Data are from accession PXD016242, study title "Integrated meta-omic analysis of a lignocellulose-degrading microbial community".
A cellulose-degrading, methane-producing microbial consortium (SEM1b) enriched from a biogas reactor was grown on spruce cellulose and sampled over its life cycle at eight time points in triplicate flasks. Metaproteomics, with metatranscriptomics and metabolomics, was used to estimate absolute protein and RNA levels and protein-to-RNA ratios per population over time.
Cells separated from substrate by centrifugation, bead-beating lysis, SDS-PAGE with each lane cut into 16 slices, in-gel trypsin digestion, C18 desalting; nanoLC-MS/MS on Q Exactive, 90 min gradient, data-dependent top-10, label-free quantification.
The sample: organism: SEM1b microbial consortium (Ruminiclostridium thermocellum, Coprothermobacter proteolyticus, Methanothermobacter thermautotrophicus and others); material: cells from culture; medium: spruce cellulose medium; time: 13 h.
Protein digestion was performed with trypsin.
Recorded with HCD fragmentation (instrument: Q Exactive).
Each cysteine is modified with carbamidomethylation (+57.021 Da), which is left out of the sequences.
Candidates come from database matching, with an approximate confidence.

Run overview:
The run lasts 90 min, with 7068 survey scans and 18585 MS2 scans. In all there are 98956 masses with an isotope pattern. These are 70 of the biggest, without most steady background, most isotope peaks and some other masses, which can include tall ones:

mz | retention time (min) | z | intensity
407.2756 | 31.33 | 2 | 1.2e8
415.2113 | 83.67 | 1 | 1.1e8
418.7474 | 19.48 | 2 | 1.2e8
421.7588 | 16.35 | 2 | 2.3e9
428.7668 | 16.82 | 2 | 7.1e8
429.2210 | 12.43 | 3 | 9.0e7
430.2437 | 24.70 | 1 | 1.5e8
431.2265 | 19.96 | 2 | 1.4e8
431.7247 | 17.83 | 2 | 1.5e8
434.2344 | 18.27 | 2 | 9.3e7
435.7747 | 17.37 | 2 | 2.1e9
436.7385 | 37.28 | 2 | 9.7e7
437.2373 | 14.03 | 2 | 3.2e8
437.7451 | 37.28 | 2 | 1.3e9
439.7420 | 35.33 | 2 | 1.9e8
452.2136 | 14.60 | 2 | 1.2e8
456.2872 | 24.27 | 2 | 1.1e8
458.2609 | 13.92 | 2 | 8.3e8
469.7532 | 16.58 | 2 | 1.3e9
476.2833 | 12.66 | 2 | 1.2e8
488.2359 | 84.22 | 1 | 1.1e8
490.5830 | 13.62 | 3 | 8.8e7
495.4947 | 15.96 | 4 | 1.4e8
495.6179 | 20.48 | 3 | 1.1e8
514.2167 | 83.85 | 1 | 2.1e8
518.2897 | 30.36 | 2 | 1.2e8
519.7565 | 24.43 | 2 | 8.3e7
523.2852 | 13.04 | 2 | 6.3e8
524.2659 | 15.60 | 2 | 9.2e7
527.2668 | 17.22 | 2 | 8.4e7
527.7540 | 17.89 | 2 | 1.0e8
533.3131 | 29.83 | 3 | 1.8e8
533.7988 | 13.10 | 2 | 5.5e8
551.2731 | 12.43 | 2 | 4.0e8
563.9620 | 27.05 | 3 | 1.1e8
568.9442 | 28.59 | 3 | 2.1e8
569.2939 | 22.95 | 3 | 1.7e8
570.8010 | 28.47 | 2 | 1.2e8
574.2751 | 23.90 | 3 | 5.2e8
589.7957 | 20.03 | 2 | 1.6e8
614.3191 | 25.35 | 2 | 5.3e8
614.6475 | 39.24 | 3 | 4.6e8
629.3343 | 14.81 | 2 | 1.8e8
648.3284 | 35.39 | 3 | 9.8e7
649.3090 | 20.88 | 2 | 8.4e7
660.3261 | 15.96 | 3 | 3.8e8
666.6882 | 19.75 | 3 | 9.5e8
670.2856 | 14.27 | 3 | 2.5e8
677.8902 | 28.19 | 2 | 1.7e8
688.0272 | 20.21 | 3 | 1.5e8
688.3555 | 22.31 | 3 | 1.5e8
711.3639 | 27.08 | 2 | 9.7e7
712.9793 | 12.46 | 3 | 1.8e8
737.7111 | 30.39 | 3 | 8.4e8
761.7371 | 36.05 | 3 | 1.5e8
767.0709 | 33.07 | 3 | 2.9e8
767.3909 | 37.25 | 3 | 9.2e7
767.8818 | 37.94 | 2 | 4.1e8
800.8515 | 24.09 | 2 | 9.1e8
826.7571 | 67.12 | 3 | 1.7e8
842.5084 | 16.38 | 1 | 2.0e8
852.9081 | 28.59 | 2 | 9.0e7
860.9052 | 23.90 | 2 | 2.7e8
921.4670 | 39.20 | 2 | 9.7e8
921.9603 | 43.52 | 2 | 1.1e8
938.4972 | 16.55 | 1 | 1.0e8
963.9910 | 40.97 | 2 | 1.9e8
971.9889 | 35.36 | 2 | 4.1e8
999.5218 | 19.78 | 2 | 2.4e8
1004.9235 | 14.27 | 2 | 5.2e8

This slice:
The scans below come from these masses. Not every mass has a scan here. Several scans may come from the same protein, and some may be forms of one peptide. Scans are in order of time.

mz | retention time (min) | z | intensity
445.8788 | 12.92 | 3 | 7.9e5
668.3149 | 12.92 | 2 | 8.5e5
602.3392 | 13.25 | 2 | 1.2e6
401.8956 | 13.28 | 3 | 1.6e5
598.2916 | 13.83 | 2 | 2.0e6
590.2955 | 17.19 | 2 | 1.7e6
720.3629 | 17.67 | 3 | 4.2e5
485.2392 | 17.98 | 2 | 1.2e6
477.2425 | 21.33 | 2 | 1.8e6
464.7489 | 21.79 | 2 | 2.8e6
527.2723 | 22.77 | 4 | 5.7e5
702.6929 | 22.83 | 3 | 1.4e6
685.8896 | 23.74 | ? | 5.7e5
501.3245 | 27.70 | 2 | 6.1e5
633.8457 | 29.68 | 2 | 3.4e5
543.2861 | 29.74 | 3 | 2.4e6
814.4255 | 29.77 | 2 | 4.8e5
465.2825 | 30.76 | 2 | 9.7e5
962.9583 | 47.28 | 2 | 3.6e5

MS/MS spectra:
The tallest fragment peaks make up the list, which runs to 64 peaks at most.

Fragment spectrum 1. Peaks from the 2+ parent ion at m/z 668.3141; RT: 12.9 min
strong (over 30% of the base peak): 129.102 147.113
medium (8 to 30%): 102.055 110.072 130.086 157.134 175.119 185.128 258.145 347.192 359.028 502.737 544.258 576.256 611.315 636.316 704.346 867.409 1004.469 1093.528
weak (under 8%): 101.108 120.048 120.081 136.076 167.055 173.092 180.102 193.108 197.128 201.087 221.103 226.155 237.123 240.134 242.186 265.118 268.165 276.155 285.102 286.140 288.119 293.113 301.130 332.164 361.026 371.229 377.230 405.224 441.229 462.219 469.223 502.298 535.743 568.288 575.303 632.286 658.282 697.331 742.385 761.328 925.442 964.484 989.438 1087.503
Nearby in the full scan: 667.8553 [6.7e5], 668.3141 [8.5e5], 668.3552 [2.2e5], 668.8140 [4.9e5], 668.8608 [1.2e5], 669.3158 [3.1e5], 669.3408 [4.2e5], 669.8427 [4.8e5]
Ion assignments: 147.11 y_1 +K | 276.16 y_2 +E | 347.19 y_3 +A | 462.22 y_4 +D | 575.30 y_5 +I | 704.35 y_6 +E | 867.41 y_7 +Y | 1004.47 y_8 +H | 502.74 y_8++ | 576.26 y_9++ +M[Oxidation] | 185.13 b_2 +AL | 332.16 b_3 +M[Oxidation] | 469.22 b_4 +H | 632.29 b_5 +Y | 761.33 b_6 +E | 989.44 b_8 +ID | 129.10 y_1-H2O | 130.09 y_1-NH3 | 258.15 y_2-H2O | 1087.50 y_9-CH4SO | 544.26 y_9-CH4SO++ | 268.17 b_3-CH4SO | 405.22 b_4-CH4SO | 568.29 b_5-CH4SO | 697.33 b_6-CH4SO | 925.44 b_8-CH4SO | 157.13 a_2 | 441.23 a_4 | 636.32 p-CH4SO++ | 173.09 int AE-CO | 201.09 int AE | 265.12 int YE-CO | 285.10 int M[Oxidation]H | 293.11 int YE | 301.13 int HY | 101.11 immonium K | 102.06 immonium E | 110.07 immonium H | 136.08 immonium Y
Best match: ALM[Oxidation]HYEIDAEK - 0.99
Looks chimeric with: LKEGNYQVIDR (2+), giving 175.12 y_1 | 242.19 b_2 | 371.23 b_3 | 502.30 y_4 | 964.48 y_8 | 1093.53 y_9

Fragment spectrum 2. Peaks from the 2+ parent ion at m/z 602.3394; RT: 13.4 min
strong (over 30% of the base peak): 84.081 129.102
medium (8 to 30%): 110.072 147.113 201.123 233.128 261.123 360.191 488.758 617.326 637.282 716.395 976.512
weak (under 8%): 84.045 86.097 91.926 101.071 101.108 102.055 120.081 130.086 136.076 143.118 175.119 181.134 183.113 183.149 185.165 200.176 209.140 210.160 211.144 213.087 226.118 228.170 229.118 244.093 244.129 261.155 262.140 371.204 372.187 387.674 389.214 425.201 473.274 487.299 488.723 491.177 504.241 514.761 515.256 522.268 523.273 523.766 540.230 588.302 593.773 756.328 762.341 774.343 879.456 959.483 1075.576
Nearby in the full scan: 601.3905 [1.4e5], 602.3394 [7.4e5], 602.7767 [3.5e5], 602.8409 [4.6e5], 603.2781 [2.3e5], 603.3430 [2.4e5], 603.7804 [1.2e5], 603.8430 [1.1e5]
Ion assignments: 147.11 y_1 +K | 261.16 y_2 +N | 389.21 y_3 +Q | 504.24 y_4 +D | 617.33 y_5 +I | 716.40 y_6 +V | 879.46 y_7 +Y | 976.51 y_8 +P | 488.76 y_8++ | 1075.58 y_9 +V | 228.17 b_2 +KV | 129.10 y_1-H2O | 130.09 y_1-NH3 | 244.13 y_2-NH3 | 371.20 y_3-H2O | 372.19 y_3-NH3 | 959.48 y_8-NH3 | 210.16 b_2-H2O | 211.14 b_2-NH3 | 101.11 a_1 | 200.18 a_2 | 360.19 int VPY | 473.27 int PYVI | 588.30 int PYVID | 84.05 immonium Q-NH3 | 84.08 immonium K-NH3 | 86.10 immonium L/I | 101.07 immonium Q | 136.08 immonium Y
Best match: KVPYVIDQNK - 0.99

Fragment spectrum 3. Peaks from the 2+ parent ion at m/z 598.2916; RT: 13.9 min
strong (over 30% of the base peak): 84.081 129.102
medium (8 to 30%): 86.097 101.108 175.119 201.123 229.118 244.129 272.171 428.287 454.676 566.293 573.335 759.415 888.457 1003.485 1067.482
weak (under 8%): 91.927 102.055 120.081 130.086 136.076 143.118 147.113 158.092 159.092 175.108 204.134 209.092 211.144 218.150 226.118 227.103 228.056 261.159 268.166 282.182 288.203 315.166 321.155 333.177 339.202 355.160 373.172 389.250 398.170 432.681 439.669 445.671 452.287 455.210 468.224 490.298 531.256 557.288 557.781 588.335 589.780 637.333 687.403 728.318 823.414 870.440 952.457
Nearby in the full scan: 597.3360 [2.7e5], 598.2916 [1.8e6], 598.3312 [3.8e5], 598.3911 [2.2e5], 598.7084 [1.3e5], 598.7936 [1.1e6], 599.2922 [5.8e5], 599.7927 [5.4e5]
Ion assignments: 175.12 y_1 +R | 288.20 y_2 +I | 389.25 y_3 +T | 490.30 y_4 +T | 637.33 y_5 +M[Oxidation] | 823.41 y_6 +W | 952.46 y_7 +E | 1067.48 y_8 +D | 244.13 b_2 +KD | 373.17 b_3 +E | 158.09 y_1-NH3 | 573.34 y_5-CH4SO | 759.42 y_6-CH4SO | 888.46 y_7-CH4SO | 1003.49 y_8-CH4SO | 226.12 b_2-H2O | 227.10 b_2-NH3 | 355.16 b_3-H2O | 101.11 a_1 | 566.29 p-CH4SO++ | 589.78 p-NH3++ | 84.08 immonium K-NH3 | 86.10 immonium L/I | 102.06 immonium E | 159.09 immonium W
Best match: KDEWM[Oxidation]TTIR - 0.99

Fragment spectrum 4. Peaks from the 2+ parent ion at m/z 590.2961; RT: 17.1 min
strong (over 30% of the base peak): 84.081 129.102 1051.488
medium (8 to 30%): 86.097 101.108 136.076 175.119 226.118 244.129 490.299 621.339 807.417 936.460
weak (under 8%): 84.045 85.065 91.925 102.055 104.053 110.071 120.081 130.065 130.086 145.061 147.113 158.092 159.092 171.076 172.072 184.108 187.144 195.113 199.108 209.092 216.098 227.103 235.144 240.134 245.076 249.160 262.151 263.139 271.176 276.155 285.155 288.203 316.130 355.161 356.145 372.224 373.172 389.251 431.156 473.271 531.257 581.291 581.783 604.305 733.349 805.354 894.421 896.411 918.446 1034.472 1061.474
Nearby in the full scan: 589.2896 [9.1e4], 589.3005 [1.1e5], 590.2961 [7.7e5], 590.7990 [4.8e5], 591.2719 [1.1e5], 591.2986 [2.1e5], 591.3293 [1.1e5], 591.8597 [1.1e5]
Against scan 3, this peptide measures about 15.99 Da lighter. Shared peaks include scan 3's b_2, b_3, y_1, y_2, y_3 and y_4. Shifted by that mass: scan 3's y_5 to 621.34, y_6 to 807.42, y_7 to 936.46, y_8 to 1051.49.
Ion assignments: 175.12 y_1 +R | 288.20 y_2 +I | 389.25 y_3 +T | 490.30 y_4 +T | 621.34 y_5 +M | 807.42 y_6 +W | 936.46 y_7 +E | 1051.49 y_8 +D | 244.13 b_2 +KD | 373.17 b_3 +E | 158.09 y_1-NH3 | 271.18 y_2-NH3 | 372.22 y_3-NH3 | 473.27 y_4-NH3 | 918.45 y_7-H2O | 226.12 b_2-H2O | 227.10 b_2-NH3 | 355.16 b_3-H2O | 356.15 b_3-NH3 | 101.11 a_1 | 581.29 p-H2O++ | 581.78 p-NH3++ | 245.08 int DE | 316.13 int EW | 431.16 int DEW | 84.05 immonium E-H2O | 84.08 immonium K-NH3 | 86.10 immonium L/I | 102.06 immonium E | 104.05 immonium M | 159.09 immonium W
Best match: KDEWMTTIR - 0.99

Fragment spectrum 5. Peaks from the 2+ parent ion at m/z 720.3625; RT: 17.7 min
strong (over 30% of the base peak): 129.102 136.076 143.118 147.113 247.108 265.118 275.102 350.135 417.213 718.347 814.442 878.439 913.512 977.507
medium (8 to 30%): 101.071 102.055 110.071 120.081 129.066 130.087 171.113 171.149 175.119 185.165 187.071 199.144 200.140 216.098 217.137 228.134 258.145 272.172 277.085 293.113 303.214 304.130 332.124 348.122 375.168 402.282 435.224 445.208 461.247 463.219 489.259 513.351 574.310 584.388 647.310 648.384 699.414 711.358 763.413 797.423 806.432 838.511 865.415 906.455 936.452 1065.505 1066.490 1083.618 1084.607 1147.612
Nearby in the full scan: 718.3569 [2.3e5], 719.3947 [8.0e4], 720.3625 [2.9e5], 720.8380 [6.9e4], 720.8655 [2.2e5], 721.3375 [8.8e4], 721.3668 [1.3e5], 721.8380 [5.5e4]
Ion assignments: nothing assigned
Best match: no reliable match

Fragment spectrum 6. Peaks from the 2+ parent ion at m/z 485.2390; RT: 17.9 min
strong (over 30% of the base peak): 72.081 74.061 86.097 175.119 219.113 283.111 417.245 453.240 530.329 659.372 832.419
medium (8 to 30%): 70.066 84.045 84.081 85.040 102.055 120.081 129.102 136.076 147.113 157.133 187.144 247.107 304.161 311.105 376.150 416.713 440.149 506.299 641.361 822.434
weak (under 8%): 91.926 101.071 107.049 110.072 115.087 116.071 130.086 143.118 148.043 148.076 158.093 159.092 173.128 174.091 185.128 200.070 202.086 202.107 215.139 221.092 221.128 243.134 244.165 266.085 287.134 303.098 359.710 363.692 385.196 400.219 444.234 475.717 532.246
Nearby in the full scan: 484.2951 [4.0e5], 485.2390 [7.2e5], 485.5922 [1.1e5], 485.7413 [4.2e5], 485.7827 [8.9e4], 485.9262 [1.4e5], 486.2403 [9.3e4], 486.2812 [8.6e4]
Ion assignments: 175.12 y_1 +R | 304.16 y_2 +E | 417.25 y_3 +L | 530.33 y_4 +I | 659.37 y_5 +E | 822.43 y_6 +Y | 311.11 b_2 +M[Oxidation]Y | 440.15 b_3 +E | 158.09 y_1-NH3 | 287.13 y_2-NH3 | 400.22 y_3-NH3 | 641.36 y_5-H2O | 247.11 b_2-CH4SO | 376.15 b_3-CH4SO | 283.11 a_2 | 453.24 p-CH4SO++ | 215.14 int EI-CO | 243.13 int EI | 84.05 immonium E-H2O | 86.10 immonium L/I | 102.06 immonium E | 136.08 immonium Y
Best match: M[Oxidation]YEILER - 0.99

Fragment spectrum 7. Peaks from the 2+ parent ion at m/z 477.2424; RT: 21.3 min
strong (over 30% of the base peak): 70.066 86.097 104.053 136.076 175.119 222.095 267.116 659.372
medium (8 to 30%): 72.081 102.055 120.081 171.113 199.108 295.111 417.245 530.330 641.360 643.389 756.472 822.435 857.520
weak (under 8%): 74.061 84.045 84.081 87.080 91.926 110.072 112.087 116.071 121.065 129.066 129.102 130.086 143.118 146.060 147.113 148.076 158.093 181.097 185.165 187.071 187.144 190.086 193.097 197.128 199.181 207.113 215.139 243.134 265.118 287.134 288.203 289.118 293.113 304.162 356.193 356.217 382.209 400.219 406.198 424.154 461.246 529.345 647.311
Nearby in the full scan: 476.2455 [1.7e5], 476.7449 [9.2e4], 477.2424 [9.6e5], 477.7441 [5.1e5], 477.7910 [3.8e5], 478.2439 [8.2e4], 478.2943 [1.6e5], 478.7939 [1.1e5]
Compared with scan 6, the neutral mass is about 15.99 Da lighter. Recurring here: that scan's y_1, y_2, y_3, y_4, y_5 and y_6. Shifted by that mass: scan 6's b_2 to 295.11, b_3 to 424.15.
Ion assignments: 175.12 y_1 +R | 304.16 y_2 +E | 417.25 y_3 +L | 530.33 y_4 +I | 659.37 y_5 +E | 822.44 y_6 +Y | 295.11 b_2 +MY | 424.15 b_3 +E | 158.09 y_1-NH3 | 287.13 y_2-NH3 | 400.22 y_3-NH3 | 641.36 y_5-H2O | 267.12 a_2 | 215.14 int EI-CO | 243.13 int EI | 265.12 int YE-CO | 293.11 int YE | 356.22 int EIL | 406.20 int YEI | 84.05 immonium E-H2O | 86.10 immonium L/I | 102.06 immonium E | 104.05 immonium M | 112.09 immonium R-NH3 | 136.08 immonium Y
Best match: MYEILER - 0.99
Looks chimeric with: PTINQLIR (2+), giving 199.11 b_2 | 288.20 y_2 | 529.35 y_4 | 643.39 y_5 | 756.47 y_6 | 857.52 y_7

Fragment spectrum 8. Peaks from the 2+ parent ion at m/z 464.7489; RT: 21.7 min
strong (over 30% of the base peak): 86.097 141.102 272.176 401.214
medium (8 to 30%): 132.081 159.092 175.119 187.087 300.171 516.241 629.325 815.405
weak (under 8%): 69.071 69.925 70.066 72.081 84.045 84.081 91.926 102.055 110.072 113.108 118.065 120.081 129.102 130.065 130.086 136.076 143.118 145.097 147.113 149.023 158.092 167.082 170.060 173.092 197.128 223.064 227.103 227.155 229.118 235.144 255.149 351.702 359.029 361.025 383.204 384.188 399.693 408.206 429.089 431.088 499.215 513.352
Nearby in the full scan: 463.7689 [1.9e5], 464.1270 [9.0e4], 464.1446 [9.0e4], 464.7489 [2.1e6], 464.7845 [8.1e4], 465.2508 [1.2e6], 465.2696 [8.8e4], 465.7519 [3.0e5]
Ion assignments: 175.12 y_1 +R | 401.21 y_3 +PE | 516.24 y_4 +D | 629.33 y_5 +I | 815.41 y_6 +W | 408.21 y_6++ | 300.17 b_2 +IW | 158.09 y_1-NH3 | 383.20 y_3-H2O | 384.19 y_3-NH3 | 499.22 y_4-NH3 | 399.69 y_6-NH3++ | 272.18 a_2 | 227.10 int PE | 229.12 int ID | 70.07 immonium P | 84.05 immonium E-H2O | 86.10 immonium L/I | 102.06 immonium E | 159.09 immonium W
Best match: IWIDPER - 0.99

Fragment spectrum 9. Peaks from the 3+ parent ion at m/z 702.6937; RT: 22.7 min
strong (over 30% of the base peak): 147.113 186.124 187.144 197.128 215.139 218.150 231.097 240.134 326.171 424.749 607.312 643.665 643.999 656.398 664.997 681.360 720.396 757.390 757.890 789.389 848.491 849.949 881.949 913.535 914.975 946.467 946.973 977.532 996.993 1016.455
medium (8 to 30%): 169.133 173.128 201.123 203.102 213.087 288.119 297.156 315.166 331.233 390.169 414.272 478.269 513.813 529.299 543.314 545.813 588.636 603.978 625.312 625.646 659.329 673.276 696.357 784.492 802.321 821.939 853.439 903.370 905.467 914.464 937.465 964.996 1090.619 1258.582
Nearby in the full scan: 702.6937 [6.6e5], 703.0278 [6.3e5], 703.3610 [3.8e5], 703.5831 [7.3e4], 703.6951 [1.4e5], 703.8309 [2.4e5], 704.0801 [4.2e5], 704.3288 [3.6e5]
Ion assignments: 147.11 y_1 +K | 218.15 y_2 +A | 331.23 y_3 +L | 478.27 y_4 +M[Oxidation] | 607.31 y_5 +E | 720.40 y_6 +L | 848.49 y_7 +K | 424.75 y_7++ | 977.53 y_8 +E | 1090.62 y_9 +I | 545.81 y_9++ | 696.36 y_12++ +EGD | 789.39 y_14++ +GE | 853.44 y_15++ +K | 881.95 y_16++ +G | 946.47 y_17++ +E | 996.99 y_18++ +T | 665.00 y_18+++ | 215.14 b_2 +IT | 529.30 b_5 +EGK | 1016.46 b_10 | 1258.58 b_12 +IE | 201.12 y_2-NH3 | 414.27 y_4-CH4SO | 543.31 y_5-CH4SO | 656.40 y_6-CH4SO | 784.49 y_7-CH4SO | 913.54 y_8-CH4SO | 513.81 y_9-CH4SO++ | 757.39 y_14-CH4SO++ | 849.95 y_16-CH4SO++ | 914.46 y_17-CH4SO++ | 937.47 y_17-H2O++ | 965.00 y_18-CH4SO++ | 197.13 b_2-H2O | 326.17 b_3-H2O | 187.14 a_2 | 681.36 p-CH4SO+++ | 186.12 int GK | 203.10 int TE-CO | 213.09 int TE-H2O | 231.10 int TE | 288.12 int TEG | 297.16 int EGK-H2O | 315.17 int EGK | 390.17 int LEM[Oxidation] | 757.89 y_14-CH4SO++ M+1 | 946.97 y_17++ M+1
Best match: ITEGKGEEGDIEKLEM[Oxidation]LAK - 0.99

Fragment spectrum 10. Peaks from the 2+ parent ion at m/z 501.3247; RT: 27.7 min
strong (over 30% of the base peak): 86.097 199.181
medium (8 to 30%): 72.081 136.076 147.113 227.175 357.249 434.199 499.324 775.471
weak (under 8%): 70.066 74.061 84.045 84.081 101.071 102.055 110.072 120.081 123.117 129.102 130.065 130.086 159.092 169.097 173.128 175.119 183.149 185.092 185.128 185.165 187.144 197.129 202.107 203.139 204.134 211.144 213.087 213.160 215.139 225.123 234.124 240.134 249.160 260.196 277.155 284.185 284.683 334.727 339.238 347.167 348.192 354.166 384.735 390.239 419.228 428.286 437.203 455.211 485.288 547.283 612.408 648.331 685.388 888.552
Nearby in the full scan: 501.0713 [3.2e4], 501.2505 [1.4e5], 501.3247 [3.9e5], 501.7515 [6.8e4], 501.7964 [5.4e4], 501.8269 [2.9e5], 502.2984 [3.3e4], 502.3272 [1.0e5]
Ion assignments: 147.11 y_1 +K | 260.20 y_2 +I | 357.25 y_3 +P | 428.29 y_4 +A | 499.32 y_5 +A | 612.41 y_6 +I | 775.47 y_7 +Y | 888.55 y_8 +I | 227.18 b_2 +II | 390.24 b_3 +Y | 129.10 y_1-H2O | 130.09 y_1-NH3 | 339.24 y_3-H2O | 199.18 a_2 | 169.10 int AP | 183.15 int PI-CO | 185.13 int IA | 211.14 int PI | 240.13 int AAP | 249.16 int IY-CO | 277.16 int IY | 348.19 int YIA | 419.23 int YIAA | 70.07 immonium P | 84.08 immonium K-NH3 | 86.10 immonium L/I | 136.08 immonium Y
Best match: IIYIAAPIK - 0.99

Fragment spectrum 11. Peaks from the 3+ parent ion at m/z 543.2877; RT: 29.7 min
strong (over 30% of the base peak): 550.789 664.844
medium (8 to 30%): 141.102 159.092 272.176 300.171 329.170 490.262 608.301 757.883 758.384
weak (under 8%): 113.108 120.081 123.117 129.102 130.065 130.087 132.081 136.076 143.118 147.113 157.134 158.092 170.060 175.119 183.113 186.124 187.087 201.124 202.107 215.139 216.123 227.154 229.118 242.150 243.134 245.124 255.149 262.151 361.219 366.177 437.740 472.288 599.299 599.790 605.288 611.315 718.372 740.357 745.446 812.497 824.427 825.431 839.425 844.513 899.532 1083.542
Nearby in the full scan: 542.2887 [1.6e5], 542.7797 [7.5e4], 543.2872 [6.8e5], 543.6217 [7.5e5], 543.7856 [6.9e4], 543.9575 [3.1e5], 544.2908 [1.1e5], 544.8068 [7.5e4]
Against scan 8, this peptide measures about 699.36 Da heavier. Shared peaks include scan 8's b_2 and y_1. Moved by the same mass, divided by the ion's charge: scan 8's y_6++ to 757.88 (y_12++ here).
Ion assignments: 175.12 y_1 +R | 262.15 y_2 +S | 361.22 y_3 +V | 490.26 y_4 +E | 605.29 y_5 +D | 718.37 y_6 +I | 437.74 y_7++ +R | 550.79 y_9++ +PE | 608.30 y_10++ +D | 664.84 y_11++ +I | 757.88 y_12++ +W | 300.17 b_2 +IW | 158.09 y_1-NH3 | 245.12 y_2-NH3 | 1083.54 y_9-NH3 | 599.30 y_10-H2O++ | 599.79 y_10-NH3++ | 272.18 a_2 | 201.12 int ID-CO | 229.12 int ID | 611.32 int PERID | 740.36 int PERIDE | 159.09 immonium W | 758.38 y_12++ M+1
Best match: IWIDPERIDEVSR - 0.99

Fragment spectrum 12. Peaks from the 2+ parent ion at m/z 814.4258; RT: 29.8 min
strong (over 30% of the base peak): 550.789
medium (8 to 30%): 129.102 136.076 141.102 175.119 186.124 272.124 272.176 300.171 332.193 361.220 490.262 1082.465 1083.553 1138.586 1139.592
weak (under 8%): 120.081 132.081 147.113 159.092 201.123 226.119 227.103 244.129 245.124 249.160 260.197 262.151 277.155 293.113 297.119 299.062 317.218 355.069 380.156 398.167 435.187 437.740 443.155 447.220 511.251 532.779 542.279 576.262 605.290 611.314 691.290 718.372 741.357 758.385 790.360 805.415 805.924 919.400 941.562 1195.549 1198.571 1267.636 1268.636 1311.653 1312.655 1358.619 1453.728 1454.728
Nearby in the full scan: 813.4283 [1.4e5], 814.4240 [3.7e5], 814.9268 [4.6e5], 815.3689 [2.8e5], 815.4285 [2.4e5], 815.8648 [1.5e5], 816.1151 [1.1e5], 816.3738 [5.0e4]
Same neutral mass as scan 11, at another charge and at about the same time. Shared peaks include scan 11's y_1, y_2, y_3, y_4, y_5, y_6, y_7++ and y_9++.
Ion assignments: 175.12 y_1 +R | 262.15 y_2 +S | 361.22 y_3 +V | 490.26 y_4 +E | 605.29 y_5 +D | 718.37 y_6 +I | 437.74 y_7++ +R | 550.79 y_9++ +PE | 300.17 b_2 +IW | 1138.59 b_9 | 1267.64 b_10 +E | 1453.73 b_12 +VS | 245.12 y_2-NH3 | 1083.55 y_9-NH3 | 542.28 y_9-NH3++ | 1198.57 y_10-NH3 | 1311.65 y_11-NH3 | 272.18 a_2 | 805.42 p-H2O++ | 227.10 int PE | 611.31 int PERID | 159.09 immonium W | 1139.59 b_9 M+1 | 1268.64 b_10 M+1 | 1312.66 y_11-NH3 M+1
Best match: IWIDPERIDEVSR - 0.99

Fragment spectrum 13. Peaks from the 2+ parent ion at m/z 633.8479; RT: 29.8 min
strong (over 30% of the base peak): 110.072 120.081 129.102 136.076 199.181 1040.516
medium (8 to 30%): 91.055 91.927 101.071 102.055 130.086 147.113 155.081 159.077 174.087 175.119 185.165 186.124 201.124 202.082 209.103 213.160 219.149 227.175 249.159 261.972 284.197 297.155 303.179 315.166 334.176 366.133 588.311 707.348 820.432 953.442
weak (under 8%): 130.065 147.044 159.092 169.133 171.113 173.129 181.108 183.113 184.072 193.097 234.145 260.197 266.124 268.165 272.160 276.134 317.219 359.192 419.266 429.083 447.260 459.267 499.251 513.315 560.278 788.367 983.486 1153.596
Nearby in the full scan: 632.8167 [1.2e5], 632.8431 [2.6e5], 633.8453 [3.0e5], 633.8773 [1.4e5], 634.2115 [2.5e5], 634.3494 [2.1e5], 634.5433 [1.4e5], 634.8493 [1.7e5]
Ion assignments: 175.12 y_1 +R | 303.18 y_2 +Q | 560.28 y_4 +QE | 707.35 y_5 +F | 820.43 y_6 +I | 983.49 y_7 +Y | 1040.52 y_8 +G | 1153.60 y_9 +I | 227.18 b_2 +II | 284.20 b_3 +G | 447.26 b_4 +Y | 199.18 a_2 | 419.27 a_4 | 171.11 int IG | 276.13 int FQ | 334.18 int IGY | 101.07 immonium Q | 102.06 immonium E | 120.08 immonium F | 136.08 immonium Y
Best match: IIGYIFQEQR - 0.99

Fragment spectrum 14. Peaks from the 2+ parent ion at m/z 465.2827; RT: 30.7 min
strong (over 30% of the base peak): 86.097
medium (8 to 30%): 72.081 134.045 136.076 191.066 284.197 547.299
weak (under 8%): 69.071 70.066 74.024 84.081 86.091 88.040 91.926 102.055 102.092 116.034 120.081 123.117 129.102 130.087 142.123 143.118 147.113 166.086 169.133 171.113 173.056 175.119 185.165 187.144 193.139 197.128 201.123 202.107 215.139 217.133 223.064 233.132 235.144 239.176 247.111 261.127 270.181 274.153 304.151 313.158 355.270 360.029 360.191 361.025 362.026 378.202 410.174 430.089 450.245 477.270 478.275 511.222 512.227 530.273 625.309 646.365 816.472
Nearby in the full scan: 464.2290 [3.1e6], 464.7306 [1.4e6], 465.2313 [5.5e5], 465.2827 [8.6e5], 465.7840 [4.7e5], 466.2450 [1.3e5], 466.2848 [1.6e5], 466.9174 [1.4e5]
Ion assignments: 175.12 y_1 +R | 450.25 y_4 +FGA | 547.30 y_5 +P | 274.15 y_5++ | 646.37 y_6 +V | 816.47 y_8 +GL | 171.11 b_2 +LG | 284.20 b_3 +L | 530.27 y_5-NH3 | 143.12 a_2 | 169.13 int VP-CO | 197.13 int VP | 270.18 int GLV | 70.07 immonium P | 72.08 immonium V | 86.10 immonium L/I | 120.08 immonium F
Best match: LGLVPFGAR - 0.99

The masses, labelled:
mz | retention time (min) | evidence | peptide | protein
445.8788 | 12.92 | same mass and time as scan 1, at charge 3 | ALM[Oxidation]HYEIDAEK | NADH dehydrogenase (Quinone) (A3DCA0)
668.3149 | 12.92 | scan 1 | ALM[Oxidation]HYEIDAEK | NADH dehydrogenase (Quinone) (A3DCA0)
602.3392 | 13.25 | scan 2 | KVPYVIDQNK | NADH dehydrogenase (Quinone) (A3DCA0)
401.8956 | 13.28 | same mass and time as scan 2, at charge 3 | KVPYVIDQNK | NADH dehydrogenase (Quinone) (A3DCA0)
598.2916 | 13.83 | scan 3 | KDEWM[Oxidation]TTIR | rpl19e
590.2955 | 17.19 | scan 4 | KDEWMTTIR | rpl19e
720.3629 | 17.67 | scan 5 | unknown | -
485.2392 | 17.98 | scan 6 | M[Oxidation]YEILER | NADH dehydrogenase (Quinone) (A3DCA0)
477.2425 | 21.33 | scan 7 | MYEILER | NADH dehydrogenase (Quinone) (A3DCA0)
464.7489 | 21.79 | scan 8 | IWIDPER | rpl19e
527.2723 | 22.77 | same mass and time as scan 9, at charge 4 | ITEGKGEEGDIEKLEM[Oxidation]LAK | NADH dehydrogenase (Quinone) (A3DCA0)
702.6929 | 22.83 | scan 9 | ITEGKGEEGDIEKLEM[Oxidation]LAK | NADH dehydrogenase (Quinone) (A3DCA0)
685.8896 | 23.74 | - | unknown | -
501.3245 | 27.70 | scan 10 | IIYIAAPIK | Type IV pilus assembly PilZ (A3DCP7)
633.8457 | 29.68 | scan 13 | IIGYIFQEQR | Type IV pilus assembly PilZ (A3DCP7)
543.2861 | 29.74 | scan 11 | IWIDPERIDEVSR | rpl19e
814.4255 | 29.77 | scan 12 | IWIDPERIDEVSR | rpl19e
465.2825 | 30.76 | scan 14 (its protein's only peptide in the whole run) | LGLVPFGAR | Inner membrane component domain-containing protein (A3DCL6) (rests on one peptide)
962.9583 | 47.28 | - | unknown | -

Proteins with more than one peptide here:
- Scans 1, 2, 6, 7 and 9: 4 peptides of NADH dehydrogenase (Quinone) (Cthe_0341, A3DCA0, Acetivibrio thermocellus). These scans cover residues 467-492, 537-547 and 568-577 of its 597 residues.
- Scans 3, 4, 8, 11 and 12: 3 peptides of Large ribosomal subunit protein eL19 (rpl19e, O26129, Methanothermobacter thermautotrophicus). These scans cover residues 21-33 and 91-99 of its 148 residues.
- Scans 10 and 13: 2 peptides of Type IV pilus assembly PilZ (Cthe_0488, A3DCP7, Acetivibrio thermocellus). These scans cover residues 40-48 and 209-218 of its 224 residues.